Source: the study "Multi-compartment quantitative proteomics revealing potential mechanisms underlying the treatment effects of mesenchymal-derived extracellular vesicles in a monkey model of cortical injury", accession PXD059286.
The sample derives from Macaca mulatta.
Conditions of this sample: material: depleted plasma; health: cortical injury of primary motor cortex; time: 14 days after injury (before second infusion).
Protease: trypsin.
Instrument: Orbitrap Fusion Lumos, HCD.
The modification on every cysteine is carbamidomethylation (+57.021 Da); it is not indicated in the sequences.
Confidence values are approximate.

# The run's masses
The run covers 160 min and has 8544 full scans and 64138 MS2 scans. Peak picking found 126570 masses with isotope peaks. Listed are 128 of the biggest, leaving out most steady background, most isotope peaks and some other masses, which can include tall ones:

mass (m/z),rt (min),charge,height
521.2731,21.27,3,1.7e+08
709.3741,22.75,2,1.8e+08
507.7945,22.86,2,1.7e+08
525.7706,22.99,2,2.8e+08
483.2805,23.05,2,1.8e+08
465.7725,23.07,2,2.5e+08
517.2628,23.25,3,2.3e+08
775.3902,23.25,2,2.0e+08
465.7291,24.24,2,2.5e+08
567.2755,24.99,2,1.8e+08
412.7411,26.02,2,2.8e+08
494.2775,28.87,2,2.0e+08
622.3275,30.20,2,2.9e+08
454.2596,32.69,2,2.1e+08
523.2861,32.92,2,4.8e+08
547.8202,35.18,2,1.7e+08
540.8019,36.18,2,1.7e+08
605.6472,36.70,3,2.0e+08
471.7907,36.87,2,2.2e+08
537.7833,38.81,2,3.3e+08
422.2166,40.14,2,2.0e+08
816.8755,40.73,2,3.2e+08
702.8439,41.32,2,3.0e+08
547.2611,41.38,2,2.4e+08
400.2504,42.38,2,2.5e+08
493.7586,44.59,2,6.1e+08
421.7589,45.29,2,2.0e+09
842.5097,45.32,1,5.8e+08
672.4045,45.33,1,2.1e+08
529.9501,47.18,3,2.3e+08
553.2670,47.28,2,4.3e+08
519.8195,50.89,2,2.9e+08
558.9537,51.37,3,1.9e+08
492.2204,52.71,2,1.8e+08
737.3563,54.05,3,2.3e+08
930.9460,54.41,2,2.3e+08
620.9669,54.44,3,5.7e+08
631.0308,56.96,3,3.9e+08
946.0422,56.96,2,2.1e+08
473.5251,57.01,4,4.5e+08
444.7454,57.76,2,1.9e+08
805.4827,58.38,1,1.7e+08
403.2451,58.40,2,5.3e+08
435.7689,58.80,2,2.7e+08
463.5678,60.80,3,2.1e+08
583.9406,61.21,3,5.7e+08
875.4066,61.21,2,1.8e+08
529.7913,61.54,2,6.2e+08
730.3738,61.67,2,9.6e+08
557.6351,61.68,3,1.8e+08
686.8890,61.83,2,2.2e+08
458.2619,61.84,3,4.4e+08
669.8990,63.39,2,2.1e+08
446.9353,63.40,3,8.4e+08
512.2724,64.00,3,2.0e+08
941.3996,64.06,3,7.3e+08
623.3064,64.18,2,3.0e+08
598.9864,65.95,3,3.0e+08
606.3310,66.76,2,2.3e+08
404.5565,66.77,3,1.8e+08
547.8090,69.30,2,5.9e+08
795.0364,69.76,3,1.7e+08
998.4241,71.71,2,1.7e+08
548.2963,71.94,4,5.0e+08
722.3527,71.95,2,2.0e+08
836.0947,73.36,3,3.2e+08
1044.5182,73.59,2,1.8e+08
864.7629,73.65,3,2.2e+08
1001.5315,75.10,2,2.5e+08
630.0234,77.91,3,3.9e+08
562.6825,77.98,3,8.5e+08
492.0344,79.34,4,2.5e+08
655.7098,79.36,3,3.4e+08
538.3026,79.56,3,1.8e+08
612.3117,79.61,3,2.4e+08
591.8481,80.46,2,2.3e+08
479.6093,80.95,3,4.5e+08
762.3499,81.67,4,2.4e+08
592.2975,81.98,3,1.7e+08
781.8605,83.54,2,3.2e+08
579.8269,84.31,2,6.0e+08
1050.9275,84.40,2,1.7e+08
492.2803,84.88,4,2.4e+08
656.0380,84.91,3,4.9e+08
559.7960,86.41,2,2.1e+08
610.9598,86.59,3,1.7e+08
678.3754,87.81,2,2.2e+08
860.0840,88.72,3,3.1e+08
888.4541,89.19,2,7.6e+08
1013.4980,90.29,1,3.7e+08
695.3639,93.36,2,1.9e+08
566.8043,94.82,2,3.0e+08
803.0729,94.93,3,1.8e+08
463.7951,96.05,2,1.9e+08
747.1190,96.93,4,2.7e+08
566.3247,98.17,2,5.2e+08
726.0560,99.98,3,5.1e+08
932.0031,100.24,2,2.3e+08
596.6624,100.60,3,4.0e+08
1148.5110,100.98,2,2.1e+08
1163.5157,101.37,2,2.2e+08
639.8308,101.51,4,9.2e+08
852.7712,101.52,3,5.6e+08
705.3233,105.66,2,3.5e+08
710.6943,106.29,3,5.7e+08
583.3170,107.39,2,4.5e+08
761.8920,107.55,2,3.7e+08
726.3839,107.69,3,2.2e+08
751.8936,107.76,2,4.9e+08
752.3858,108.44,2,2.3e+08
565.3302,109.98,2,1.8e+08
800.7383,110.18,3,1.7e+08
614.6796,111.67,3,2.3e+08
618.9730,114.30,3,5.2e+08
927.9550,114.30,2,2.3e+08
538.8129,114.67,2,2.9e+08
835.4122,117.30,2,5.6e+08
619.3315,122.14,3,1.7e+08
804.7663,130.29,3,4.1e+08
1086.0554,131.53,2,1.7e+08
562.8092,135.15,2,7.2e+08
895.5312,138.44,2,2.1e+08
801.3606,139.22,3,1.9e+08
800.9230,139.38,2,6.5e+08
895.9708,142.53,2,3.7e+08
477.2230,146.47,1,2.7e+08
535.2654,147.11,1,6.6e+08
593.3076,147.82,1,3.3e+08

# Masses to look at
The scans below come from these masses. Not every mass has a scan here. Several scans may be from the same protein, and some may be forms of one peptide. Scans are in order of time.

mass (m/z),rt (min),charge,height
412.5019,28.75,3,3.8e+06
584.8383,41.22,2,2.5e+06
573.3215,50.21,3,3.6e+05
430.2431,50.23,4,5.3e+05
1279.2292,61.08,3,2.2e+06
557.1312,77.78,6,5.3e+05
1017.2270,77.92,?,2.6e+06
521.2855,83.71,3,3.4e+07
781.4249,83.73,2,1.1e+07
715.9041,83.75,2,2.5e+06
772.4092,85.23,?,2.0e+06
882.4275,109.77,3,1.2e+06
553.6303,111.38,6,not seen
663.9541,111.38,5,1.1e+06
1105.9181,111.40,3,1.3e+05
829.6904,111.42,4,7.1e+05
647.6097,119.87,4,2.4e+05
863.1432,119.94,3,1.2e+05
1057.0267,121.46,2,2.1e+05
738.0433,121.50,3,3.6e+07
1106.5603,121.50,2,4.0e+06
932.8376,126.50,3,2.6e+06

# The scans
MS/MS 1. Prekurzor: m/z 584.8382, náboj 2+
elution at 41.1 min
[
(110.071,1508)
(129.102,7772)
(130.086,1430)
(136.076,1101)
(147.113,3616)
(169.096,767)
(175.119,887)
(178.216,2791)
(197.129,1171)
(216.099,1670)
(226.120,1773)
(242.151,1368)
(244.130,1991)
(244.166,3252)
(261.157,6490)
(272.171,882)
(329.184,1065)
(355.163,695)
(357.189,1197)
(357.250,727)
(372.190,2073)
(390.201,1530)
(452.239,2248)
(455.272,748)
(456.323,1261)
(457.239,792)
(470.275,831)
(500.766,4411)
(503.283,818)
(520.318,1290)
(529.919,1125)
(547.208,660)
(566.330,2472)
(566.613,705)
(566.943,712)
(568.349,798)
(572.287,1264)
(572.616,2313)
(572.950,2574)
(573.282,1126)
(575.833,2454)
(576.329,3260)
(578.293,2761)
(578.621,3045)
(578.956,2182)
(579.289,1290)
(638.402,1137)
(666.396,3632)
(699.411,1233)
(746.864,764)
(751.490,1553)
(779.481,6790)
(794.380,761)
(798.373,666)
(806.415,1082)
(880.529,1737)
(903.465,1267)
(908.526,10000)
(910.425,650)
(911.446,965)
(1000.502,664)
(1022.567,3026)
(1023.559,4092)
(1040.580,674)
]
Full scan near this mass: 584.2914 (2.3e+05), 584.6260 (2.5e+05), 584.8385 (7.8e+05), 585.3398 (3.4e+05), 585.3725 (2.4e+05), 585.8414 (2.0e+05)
Likeliest peptide: EARLPVIENK 99%
From: Plasminogen (PLG, P12545)
Peak labels: 129.10 is y1-H2O | 130.09 is y1-NH3 | 147.11 is y1 | 197.13 is internal-PV | 244.13 is y2-NH3 | 261.16 is y2 | 357.19 is b3 | 372.19 is y3-H2O | 390.20 is y3 | 470.28 is b4 | 503.28 is y4 | 520.32 is y9^2+ | 575.83 is precursor-H2O^2+ | 576.33 is precursor-NH3^2+ | 638.40 is a6 | 666.40 is b6 | 699.41 is y6 | 751.49 is a7 | 779.48 is b7 | 880.53 is a8 | 908.53 is b8 | 1022.57 is b9

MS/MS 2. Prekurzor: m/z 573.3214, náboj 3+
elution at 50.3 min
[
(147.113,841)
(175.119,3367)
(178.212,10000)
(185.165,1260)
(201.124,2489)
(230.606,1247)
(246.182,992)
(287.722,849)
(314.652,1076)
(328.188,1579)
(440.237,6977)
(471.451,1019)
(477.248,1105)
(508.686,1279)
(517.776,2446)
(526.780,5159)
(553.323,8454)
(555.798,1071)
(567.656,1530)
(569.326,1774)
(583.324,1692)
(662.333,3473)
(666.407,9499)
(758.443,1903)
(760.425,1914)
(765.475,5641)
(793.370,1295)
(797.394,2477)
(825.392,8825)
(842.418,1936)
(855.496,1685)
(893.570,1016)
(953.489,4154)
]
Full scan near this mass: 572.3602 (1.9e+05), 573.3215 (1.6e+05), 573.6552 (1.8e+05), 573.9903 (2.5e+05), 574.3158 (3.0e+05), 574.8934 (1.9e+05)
Likeliest peptide: SSRPSFYKVILGAHR 99%
From: Plasminogen (PLG, P12545)
Peak labels: 175.12 is y1 | 440.24 is y4 | 477.25 is b8^2+ | 517.78 is b9-H2O^2+ | 526.78 is b9^2+ | 553.32 is y5 | 583.32 is b10^2+ | 662.33 is b6 | 666.41 is y6 | 765.48 is y7 | 797.39 is a7 | 825.39 is b7 | 893.57 is y8 | 953.49 is b8

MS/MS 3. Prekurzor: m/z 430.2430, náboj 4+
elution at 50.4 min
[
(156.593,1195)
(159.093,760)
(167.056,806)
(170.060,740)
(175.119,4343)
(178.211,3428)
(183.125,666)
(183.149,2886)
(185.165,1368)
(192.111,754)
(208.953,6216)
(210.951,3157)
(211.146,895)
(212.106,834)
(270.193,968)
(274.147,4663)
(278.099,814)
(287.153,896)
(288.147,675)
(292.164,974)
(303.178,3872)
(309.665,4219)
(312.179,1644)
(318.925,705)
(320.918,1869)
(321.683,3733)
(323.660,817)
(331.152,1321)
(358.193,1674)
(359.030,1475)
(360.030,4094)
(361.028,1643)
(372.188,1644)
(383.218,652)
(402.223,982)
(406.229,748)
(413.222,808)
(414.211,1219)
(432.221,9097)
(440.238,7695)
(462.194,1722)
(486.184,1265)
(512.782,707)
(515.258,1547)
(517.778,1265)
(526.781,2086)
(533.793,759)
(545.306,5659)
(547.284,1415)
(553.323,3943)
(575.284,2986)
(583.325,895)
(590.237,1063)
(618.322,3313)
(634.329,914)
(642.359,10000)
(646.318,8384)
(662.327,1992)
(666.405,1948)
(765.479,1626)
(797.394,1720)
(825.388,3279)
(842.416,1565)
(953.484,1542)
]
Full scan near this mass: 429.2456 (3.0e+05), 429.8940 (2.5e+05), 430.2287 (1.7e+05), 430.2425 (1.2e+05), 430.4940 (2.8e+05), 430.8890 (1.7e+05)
The same neutral mass as scan 2, at another charge and at about the same time. Shared peaks include scan 2's b8, b9^2+, b10^2+, y1, y4, y5, y6 and y7.
Likeliest peptide: SSRPSFYKVILGAHR 99%
From: Plasminogen (PLG, P12545)
Peak labels: 156.59 is y2^2+ | 175.12 is y1 | 192.11 is y3^2+ | 212.11 is y4-NH3^2+ | 303.18 is a3 | 312.18 is y2 | 383.22 is y3 | 440.24 is y4 | 515.26 is b5 | 517.78 is b9-H2O^2+ | 526.78 is b9^2+ | 553.32 is y5 | 583.33 is b10^2+ | 634.33 is a6 | 662.33 is b6 | 666.41 is y6 | 765.48 is y7 | 797.39 is a7 | 825.39 is b7 | 953.48 is b8

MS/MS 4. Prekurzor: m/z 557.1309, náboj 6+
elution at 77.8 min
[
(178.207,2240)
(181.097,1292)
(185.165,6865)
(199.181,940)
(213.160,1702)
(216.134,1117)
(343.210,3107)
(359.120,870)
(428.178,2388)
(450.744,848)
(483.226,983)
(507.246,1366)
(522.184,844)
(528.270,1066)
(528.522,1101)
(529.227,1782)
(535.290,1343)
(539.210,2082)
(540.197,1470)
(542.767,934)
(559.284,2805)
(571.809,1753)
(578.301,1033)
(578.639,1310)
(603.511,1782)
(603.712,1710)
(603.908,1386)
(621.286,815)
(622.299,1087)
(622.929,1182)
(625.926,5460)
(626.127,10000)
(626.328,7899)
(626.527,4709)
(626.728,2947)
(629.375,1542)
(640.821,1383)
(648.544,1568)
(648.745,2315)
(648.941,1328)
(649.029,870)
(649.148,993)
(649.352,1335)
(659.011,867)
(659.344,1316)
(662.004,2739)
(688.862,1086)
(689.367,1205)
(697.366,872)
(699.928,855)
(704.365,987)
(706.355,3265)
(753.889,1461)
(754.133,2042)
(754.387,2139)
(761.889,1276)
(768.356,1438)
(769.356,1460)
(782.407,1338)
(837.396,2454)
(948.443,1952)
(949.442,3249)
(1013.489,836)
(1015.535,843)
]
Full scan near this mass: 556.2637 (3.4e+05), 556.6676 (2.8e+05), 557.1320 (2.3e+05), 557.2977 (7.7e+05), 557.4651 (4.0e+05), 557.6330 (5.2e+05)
Likeliest peptide: VILGAHREVHLEPHVQEIEVSKMFSEPAR 90%
From: Plasminogen (PLG, P12545)
Peak labels: 185.17 is a2 | 213.16 is b2 | 343.21 is y3 | 559.28 is y5 | 640.82 is y11^2+ | 649.03 is b17^3+ | 662.00 is y17^3+ | 697.37 is y12^2+ | 706.36 is y6 | 761.89 is y13^2+ | 837.40 is y7

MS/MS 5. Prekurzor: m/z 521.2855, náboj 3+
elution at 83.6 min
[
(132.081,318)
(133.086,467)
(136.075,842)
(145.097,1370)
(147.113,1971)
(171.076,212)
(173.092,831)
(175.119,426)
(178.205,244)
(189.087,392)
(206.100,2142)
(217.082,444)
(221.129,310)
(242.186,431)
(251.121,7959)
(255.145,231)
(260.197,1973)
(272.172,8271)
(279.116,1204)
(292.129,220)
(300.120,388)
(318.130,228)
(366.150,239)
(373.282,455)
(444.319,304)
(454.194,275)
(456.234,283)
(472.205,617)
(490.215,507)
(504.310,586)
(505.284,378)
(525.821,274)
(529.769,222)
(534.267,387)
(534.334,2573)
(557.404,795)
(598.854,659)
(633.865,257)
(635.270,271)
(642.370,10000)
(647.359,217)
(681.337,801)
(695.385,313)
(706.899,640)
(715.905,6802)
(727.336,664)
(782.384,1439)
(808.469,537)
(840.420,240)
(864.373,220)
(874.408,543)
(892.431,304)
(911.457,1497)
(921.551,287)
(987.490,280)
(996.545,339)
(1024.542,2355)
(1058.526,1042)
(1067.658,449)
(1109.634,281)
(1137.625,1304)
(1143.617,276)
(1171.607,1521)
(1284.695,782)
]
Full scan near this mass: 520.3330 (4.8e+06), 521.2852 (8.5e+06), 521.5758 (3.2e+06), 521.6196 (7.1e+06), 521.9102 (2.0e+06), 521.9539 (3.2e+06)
Likeliest peptide: MFSEPARADIALLK 99%
From: Plasminogen (PLG, P12545)
Peak labels: 147.11 is y1 | 189.09 is internal-SE-CO | 217.08 is internal-SE | 242.19 is y2-H2O | 251.12 is a2 | 260.20 is y2 | 279.12 is b2 | 366.15 is b3 | 373.28 is y3 | 444.32 is y4 | 525.82 is y10-NH3^2+ | 534.33 is y10^2+ | 557.40 is y5 | 598.85 is y11^2+ | 642.37 is y12^2+ | 706.90 is y13-H2O^2+ | 715.91 is y13^2+ | 1067.66 is y10
Probably mixed in: TATSEYQTFFDPR/3 at m/z 521.58, with 173.09 is b2 | 175.12 is y1 | 272.17 is y2 | 490.22 is b5 | 534.27 is y4 | 681.34 is y5 | 782.38 is y6

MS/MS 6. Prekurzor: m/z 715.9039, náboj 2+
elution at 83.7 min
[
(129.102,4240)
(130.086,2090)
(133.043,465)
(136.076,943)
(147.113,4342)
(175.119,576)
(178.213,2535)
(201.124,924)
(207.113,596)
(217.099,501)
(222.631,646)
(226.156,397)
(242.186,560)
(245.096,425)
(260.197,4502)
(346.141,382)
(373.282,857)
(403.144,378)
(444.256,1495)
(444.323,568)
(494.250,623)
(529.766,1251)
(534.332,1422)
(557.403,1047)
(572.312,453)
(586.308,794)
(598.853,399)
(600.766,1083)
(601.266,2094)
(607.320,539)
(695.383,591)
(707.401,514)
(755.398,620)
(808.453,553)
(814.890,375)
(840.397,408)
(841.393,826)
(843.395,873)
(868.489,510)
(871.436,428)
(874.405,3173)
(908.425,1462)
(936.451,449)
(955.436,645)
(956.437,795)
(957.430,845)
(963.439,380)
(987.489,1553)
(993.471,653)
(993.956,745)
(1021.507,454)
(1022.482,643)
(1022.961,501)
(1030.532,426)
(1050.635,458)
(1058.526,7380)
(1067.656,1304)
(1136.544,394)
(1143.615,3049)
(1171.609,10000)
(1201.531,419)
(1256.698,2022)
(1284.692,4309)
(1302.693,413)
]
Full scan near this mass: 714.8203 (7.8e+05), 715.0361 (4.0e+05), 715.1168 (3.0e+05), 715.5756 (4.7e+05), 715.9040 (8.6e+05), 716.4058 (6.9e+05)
Compared with scan 5, the neutral mass is about 131.04 Da lighter. The two peak together, so the shorter may have broken off the longer in the ion source. Recurring here: that scan's y1, y2, y3, y4, y5, y10, y10^2+ and y11^2+.
Likeliest peptide: FSEPARADIALLK 99%
From: Plasminogen (PLG, P12545)
Peak labels: 129.10 is y1-H2O | 130.09 is y1-NH3 | 147.11 is y1 | 207.11 is a2 | 217.10 is b2-H2O | 242.19 is y2-H2O | 260.20 is y2 | 346.14 is b3-H2O | 373.28 is y3 | 444.32 is y4 | 494.25 is b9^2+ | 529.77 is b10^2+ | 534.33 is y10^2+ | 557.40 is y5 | 586.31 is b11^2+ | 598.85 is y11^2+ | 874.41 is b8 | 987.49 is b9 | 1030.53 is a10 | 1050.64 is y10-NH3 | 1058.53 is b10 | 1067.66 is y10 | 1143.62 is a11 | 1171.61 is b11 | 1256.70 is a12 | 1284.69 is b12

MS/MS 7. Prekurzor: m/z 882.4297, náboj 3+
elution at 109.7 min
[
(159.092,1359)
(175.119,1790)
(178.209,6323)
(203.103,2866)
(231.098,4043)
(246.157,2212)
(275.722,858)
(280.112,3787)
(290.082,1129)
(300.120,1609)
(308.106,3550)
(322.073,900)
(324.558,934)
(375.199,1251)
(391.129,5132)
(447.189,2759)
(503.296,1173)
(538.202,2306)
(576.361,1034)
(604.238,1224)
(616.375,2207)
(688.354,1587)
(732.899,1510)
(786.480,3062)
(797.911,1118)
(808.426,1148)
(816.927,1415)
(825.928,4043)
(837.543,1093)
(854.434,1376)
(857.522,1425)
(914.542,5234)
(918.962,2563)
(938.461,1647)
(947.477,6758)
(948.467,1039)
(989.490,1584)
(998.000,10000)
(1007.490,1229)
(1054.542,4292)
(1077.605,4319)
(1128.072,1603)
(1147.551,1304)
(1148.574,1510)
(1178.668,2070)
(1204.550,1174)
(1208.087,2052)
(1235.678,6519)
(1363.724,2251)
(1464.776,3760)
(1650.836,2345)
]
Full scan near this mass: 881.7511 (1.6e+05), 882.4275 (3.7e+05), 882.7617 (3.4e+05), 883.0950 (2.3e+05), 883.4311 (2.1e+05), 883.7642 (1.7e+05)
Likeliest peptide: TECFITGWGETQGTYGAGLLKEAR 99%
From: Plasminogen (PLG, P12545)
Peak labels: 159.09 is W immonium | 175.12 is y1 | 203.10 is a2 | 231.10 is b2 | 246.16 is y2 | 280.11 is internal-CF-CO | 290.08 is internal-EC | 308.11 is internal-CF | 375.20 is y3 | 391.13 is b3 | 503.30 is y4 | 538.20 is b4 | 616.38 is y5 | 732.90 is y14^2+ | 786.48 is y7 | 816.93 is y16-H2O^2+ | 825.93 is y16^2+ | 857.52 is y8 | 914.54 is y9 | 918.96 is y17^2+ | 938.46 is y18-H2O^2+ | 947.48 is y18^2+ | 989.49 is y19-NH3^2+ | 998.00 is y19^2+ | 1054.54 is y20^2+ | 1077.61 is y10 | 1128.07 is y21^2+ | 1178.67 is y11 | 1208.09 is y22^2+ | 1235.68 is y12 | 1363.72 is y13 | 1464.78 is y14 | 1650.84 is y16

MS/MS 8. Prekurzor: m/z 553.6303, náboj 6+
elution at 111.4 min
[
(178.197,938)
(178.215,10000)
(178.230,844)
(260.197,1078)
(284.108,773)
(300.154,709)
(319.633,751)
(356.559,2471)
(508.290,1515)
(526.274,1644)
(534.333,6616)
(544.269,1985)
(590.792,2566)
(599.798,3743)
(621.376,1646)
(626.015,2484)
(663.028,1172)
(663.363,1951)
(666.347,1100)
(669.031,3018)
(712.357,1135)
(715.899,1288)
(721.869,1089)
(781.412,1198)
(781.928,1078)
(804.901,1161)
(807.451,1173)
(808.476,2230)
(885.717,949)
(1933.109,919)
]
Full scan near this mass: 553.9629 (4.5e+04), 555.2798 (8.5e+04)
Likeliest peptide: EVHLEPHVQEIEVSKMFSEPARADIALLK picked at isotope +1 90%
From: Plasminogen (PLG, P12545)
Peak labels: 260.20 is y2 | 300.15 is internal-ADI | 356.56 is y10^3+ | 526.27 is b9-H2O^2+ | 534.33 is y10^2+ | 590.79 is b10-H2O^2+ | 599.80 is b10^2+ | 626.02 is y17^3+ | 669.03 is y18^3+ | 712.36 is b12-NH3^2+ | 715.90 is y13^2+ | 781.41 is y14^2+ | 804.90 is b14-H2O^2+

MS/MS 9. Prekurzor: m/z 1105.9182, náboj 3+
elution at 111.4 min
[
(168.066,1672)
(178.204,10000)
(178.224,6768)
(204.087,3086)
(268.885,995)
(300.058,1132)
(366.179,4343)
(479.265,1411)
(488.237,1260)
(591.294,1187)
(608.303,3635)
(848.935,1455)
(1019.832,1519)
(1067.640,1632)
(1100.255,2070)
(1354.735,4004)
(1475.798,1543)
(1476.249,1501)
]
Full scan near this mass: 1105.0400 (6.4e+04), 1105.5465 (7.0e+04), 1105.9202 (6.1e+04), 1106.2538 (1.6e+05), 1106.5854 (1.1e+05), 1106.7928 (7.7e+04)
Likeliest peptide: EVHLEPHVQEIEVSKMFSEPARADIALLK 60%; or none of these 40%
From: Plasminogen (PLG, P12545), if the peptide is right
Peak labels: 366.18 is b3 | 479.27 is b4 | 591.29 is b10-NH3^2+ | 608.30 is b5 | 1100.26 is precursor-NH3^3+ | 1354.74 is y24^2+ | 1475.80 is y26^2+

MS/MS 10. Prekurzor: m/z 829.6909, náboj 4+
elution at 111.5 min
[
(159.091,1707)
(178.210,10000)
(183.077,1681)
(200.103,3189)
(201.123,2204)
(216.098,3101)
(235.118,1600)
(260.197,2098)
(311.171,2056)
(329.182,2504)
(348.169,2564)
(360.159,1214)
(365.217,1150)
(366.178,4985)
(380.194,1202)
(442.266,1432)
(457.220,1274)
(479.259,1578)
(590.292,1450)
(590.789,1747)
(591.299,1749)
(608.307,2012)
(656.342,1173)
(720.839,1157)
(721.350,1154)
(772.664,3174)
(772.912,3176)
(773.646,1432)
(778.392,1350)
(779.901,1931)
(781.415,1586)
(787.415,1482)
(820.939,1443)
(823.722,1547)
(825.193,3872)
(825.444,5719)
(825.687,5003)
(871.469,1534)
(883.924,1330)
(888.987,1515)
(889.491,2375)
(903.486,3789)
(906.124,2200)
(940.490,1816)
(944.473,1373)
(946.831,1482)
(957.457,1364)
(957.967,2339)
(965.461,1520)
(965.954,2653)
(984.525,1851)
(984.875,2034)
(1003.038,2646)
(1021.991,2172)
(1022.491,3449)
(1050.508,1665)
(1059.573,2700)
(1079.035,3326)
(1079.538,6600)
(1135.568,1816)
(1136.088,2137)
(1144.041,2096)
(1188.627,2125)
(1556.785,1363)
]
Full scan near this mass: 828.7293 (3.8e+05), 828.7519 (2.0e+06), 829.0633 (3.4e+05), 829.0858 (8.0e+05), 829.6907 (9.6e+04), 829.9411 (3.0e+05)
Likeliest peptide: EVHLEPHVQEIEVSKMFSEPARADIALLK 90%
From: Plasminogen (PLG, P12545)
Peak labels: 201.12 is a2 | 260.20 is y2 | 348.17 is b3-H2O | 366.18 is b3 | 380.19 is internal-HLE | 479.26 is b4 | 590.29 is b5-H2O | 590.79 is b10-H2O^2+ | 608.31 is b5 | 656.34 is b11^2+ | 772.66 is y27^4+ | 772.91 is y14-NH3^2+ | 781.42 is y14^2+ | 825.19 is precursor-H2O^4+ | 825.44 is y22^3+ | 888.99 is y16^2+ | 889.49 is y16^2+ isotope | 903.49 is y24^3+ | 1003.04 is y18^2+ | 1059.57 is y19^2+

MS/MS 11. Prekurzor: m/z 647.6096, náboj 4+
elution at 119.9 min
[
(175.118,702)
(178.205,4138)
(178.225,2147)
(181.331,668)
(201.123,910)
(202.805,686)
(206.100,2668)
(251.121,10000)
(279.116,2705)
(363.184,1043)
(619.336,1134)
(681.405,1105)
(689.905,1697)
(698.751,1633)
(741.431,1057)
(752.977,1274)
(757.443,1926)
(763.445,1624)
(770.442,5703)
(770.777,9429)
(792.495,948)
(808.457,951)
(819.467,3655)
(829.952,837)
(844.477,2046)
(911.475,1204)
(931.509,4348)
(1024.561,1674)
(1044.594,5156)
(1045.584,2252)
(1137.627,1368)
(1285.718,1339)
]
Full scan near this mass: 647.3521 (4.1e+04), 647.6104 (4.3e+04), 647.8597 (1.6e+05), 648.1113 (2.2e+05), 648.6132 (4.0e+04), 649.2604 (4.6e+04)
Likeliest peptide: MFSEPARADIALLKLSSPAIITDK 90%
From: Plasminogen (PLG, P12545)
Peak labels: 201.12 is internal-LS | 251.12 is a2 | 279.12 is b2 | 363.18 is y3 | 741.43 is y21^3+ | 757.44 is y7 | 770.44 is y22^3+ | 770.78 is y22^3+ isotope | 819.47 is y23^3+ | 844.48 is y8 | 931.51 is y9 | 1044.59 is y10

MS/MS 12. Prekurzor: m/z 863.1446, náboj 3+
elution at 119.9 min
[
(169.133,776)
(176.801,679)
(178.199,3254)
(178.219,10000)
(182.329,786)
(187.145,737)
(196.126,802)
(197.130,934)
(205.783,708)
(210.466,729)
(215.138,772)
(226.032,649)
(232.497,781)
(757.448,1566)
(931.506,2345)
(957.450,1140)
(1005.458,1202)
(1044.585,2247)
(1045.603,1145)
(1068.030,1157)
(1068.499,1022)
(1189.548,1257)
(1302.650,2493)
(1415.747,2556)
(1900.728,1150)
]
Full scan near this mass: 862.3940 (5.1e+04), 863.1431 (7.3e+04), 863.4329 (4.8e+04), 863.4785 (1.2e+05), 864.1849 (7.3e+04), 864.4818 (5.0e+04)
Same neutral mass as scan 11, at another charge and at about the same time. The peaks in common include that scan's y7, y9 and y10.
Likeliest peptide: MFSEPARADIALLKLSSPAIITDK 90%
From: Plasminogen (PLG, P12545)
Peak labels: 757.45 is y7 | 931.51 is y9 | 1005.46 is b9 | 1044.59 is y10 | 1189.55 is b11 | 1302.65 is b12 | 1415.75 is b13

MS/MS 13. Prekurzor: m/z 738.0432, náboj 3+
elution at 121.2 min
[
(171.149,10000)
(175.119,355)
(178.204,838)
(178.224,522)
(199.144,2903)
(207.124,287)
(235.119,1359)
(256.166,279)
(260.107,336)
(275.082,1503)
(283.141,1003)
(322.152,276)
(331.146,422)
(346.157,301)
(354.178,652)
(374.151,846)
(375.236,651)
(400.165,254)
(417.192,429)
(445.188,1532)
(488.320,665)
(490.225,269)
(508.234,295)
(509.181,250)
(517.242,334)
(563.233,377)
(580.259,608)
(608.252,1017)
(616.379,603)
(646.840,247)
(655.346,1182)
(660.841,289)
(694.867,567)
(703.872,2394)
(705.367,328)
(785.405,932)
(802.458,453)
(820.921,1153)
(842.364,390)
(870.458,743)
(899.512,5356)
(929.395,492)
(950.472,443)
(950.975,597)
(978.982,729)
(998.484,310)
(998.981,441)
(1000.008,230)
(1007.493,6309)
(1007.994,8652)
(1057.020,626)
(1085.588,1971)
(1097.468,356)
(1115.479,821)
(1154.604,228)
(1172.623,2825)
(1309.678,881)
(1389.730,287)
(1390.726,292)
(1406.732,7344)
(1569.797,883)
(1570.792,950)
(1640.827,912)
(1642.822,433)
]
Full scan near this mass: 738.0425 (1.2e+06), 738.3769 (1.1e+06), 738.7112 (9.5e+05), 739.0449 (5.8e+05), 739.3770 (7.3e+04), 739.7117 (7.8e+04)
Likeliest peptide: VVGGCVAYPHSWPWQISLR 99%
From: Plasminogen (PLG, P12545)
Peak labels: 171.15 is a2 | 175.12 is y1 | 199.14 is b2 | 207.12 is internal-PH-CO | 235.12 is internal-PH | 256.17 is b3 | 260.11 is internal-CV | 275.08 is internal-GGC | 322.15 is internal-PHS | 331.15 is internal-CVA | 374.15 is internal-VGGC | 375.24 is y3 | 488.32 is y4 | 508.23 is internal-PHSW | 616.38 is y5 | 655.35 is y10^2+ | 694.87 is y11-H2O^2+ | 703.87 is y11^2+ | 785.41 is y12^2+ | 802.46 is y6 | 820.92 is y13^2+ | 870.46 is y14^2+ | 899.51 is y7 | 950.47 is y15^2+ | 950.98 is y15^2+ isotope | 978.98 is y16^2+ | 998.48 is y17-H2O^2+ | 998.98 is y17-NH3^2+ | 1007.49 is y17^2+ | 1007.99 is y17^2+ isotope | 1057.02 is y18^2+ | 1085.59 is y8 | 1154.60 is y9-H2O | 1172.62 is y9 | 1309.68 is y10 | 1406.73 is y11 | 1569.80 is y12 | 1570.79 is y12 isotope | 1640.83 is y13

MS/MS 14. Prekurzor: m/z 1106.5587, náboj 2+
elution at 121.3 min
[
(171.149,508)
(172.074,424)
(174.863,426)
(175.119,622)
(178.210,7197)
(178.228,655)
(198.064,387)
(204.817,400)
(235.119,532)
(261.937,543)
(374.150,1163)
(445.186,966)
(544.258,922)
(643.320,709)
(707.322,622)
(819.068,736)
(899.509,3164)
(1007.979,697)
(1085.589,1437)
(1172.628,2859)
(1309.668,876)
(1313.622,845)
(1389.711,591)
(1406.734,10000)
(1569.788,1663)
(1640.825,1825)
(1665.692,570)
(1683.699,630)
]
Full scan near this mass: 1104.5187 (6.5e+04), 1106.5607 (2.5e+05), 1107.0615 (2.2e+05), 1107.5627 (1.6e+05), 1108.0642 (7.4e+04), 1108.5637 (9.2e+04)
The same neutral mass as scan 13, in a different charge state and at about the same time. Recurring here: that scan's y1, y7, y8, y9, y10, y11, y12 and y13.
Likeliest peptide: VVGGCVAYPHSWPWQISLR 90%
From: Plasminogen (PLG, P12545)
Peak labels: 171.15 is a2 | 175.12 is y1 | 235.12 is internal-PH | 374.15 is internal-VGGC | 643.32 is b7 | 899.51 is y7 | 1085.59 is y8 | 1172.63 is y9 | 1309.67 is y10 | 1313.62 is b12 | 1389.71 is y11-NH3 | 1406.73 is y11 | 1569.79 is y12 | 1640.83 is y13

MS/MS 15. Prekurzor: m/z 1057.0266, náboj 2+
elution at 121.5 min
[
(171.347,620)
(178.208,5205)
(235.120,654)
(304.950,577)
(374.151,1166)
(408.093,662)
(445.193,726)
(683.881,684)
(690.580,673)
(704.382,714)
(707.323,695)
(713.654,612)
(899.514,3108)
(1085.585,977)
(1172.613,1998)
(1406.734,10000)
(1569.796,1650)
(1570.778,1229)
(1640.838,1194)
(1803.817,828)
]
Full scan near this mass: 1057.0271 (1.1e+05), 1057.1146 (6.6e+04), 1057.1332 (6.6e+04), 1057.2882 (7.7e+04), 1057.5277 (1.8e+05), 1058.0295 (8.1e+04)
Compared with scan 14, the neutral mass is about 99.06 Da lighter. Shared peaks include that scan's y7, y8, y9, y11, y12 and y13.
Likeliest peptide: VGGCVAYPHSWPWQISLR 90%
From: Plasminogen (PLG, P12545)
Peak labels: 235.12 is internal-PH | 374.15 is b4 | 707.32 is b7 | 899.51 is y7 | 1085.59 is y8 | 1172.61 is y9 | 1406.73 is y11 | 1569.80 is y12 | 1640.84 is y13

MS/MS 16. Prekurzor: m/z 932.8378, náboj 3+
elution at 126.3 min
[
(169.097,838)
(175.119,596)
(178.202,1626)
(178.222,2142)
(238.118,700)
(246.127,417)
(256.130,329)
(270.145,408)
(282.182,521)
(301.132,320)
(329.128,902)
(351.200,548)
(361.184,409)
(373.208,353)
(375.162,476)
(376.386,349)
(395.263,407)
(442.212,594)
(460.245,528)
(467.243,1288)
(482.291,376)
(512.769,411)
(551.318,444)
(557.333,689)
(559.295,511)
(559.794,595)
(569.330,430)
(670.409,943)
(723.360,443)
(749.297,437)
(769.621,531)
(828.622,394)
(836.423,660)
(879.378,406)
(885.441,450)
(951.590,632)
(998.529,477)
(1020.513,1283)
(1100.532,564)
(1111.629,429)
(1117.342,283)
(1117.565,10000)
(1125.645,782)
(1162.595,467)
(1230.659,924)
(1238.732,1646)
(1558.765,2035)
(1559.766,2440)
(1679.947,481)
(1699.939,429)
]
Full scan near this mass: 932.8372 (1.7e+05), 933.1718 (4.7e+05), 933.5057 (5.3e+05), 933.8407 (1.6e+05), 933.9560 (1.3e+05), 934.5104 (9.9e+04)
Likeliest peptide: LSSPAIITDKVIPACLPSPNYVVADR 90%
From: Plasminogen (PLG, P12545)
Peak labels: 169.10 is internal-PA | 175.12 is y1 | 238.12 is internal-SPA-H2O | 256.13 is internal-SPA | 270.15 is b3-H2O | 282.18 is internal-PAI | 329.13 is internal-PAC | 361.18 is y3 | 395.26 is internal-PAII | 442.21 is internal-IPAC | 460.25 is y4 | 467.24 is y8^2+ | 551.32 is b6-H2O | 559.30 is y10^2+ | 559.79 is y10^2+ isotope | 569.33 is b6 | 836.42 is y7 | 998.53 is y18-H2O^2+ | 1020.51 is y9 | 1100.53 is y10-NH3 | 1117.57 is y10 | 1125.65 is b11 | 1230.66 is y11 | 1238.73 is b12 | 1558.77 is y14 | 1559.77 is y14 isotope | 1679.95 is b16

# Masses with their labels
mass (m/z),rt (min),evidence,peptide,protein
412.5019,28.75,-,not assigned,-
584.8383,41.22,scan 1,EARLPVIENK,PLG
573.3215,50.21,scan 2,SSRPSFYKVILGAHR,PLG
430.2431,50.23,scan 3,SSRPSFYKVILGAHR,PLG
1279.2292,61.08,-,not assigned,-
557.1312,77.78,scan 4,VILGAHREVHLEPHVQEIEVSKMFSEPAR,PLG
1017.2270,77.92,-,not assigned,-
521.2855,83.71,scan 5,MFSEPARADIALLK,PLG
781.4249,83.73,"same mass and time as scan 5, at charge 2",MFSEPARADIALLK,PLG
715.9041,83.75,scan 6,FSEPARADIALLK,PLG
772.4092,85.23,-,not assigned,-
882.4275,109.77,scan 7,TECFITGWGETQGTYGAGLLKEAR,PLG
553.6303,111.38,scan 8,EVHLEPHVQEIEVSKMFSEPARADIALLK picked at isotope +1,PLG
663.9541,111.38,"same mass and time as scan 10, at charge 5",EVHLEPHVQEIEVSKMFSEPARADIALLK,PLG
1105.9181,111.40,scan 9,EVHLEPHVQEIEVSKMFSEPARADIALLK (uncertain),"PLG, if the peptide is right"
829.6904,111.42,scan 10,EVHLEPHVQEIEVSKMFSEPARADIALLK,PLG
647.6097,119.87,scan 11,MFSEPARADIALLKLSSPAIITDK,PLG
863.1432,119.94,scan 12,MFSEPARADIALLKLSSPAIITDK,PLG
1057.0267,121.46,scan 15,VGGCVAYPHSWPWQISLR,PLG
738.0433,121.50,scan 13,VVGGCVAYPHSWPWQISLR,PLG
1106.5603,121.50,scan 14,VVGGCVAYPHSWPWQISLR,PLG
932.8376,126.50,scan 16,LSSPAIITDKVIPACLPSPNYVVADR,PLG

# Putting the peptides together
- Scans 1, 2, 3, 4, 5, 6, 7, 8, 10, 11, 12, 13, 14, 15 and 16: 11 peptides of Plasminogen (PLG, P12545). These scans cover residues 581-599 and 627-727 of its 810 residues. Scan 9 may belong here too.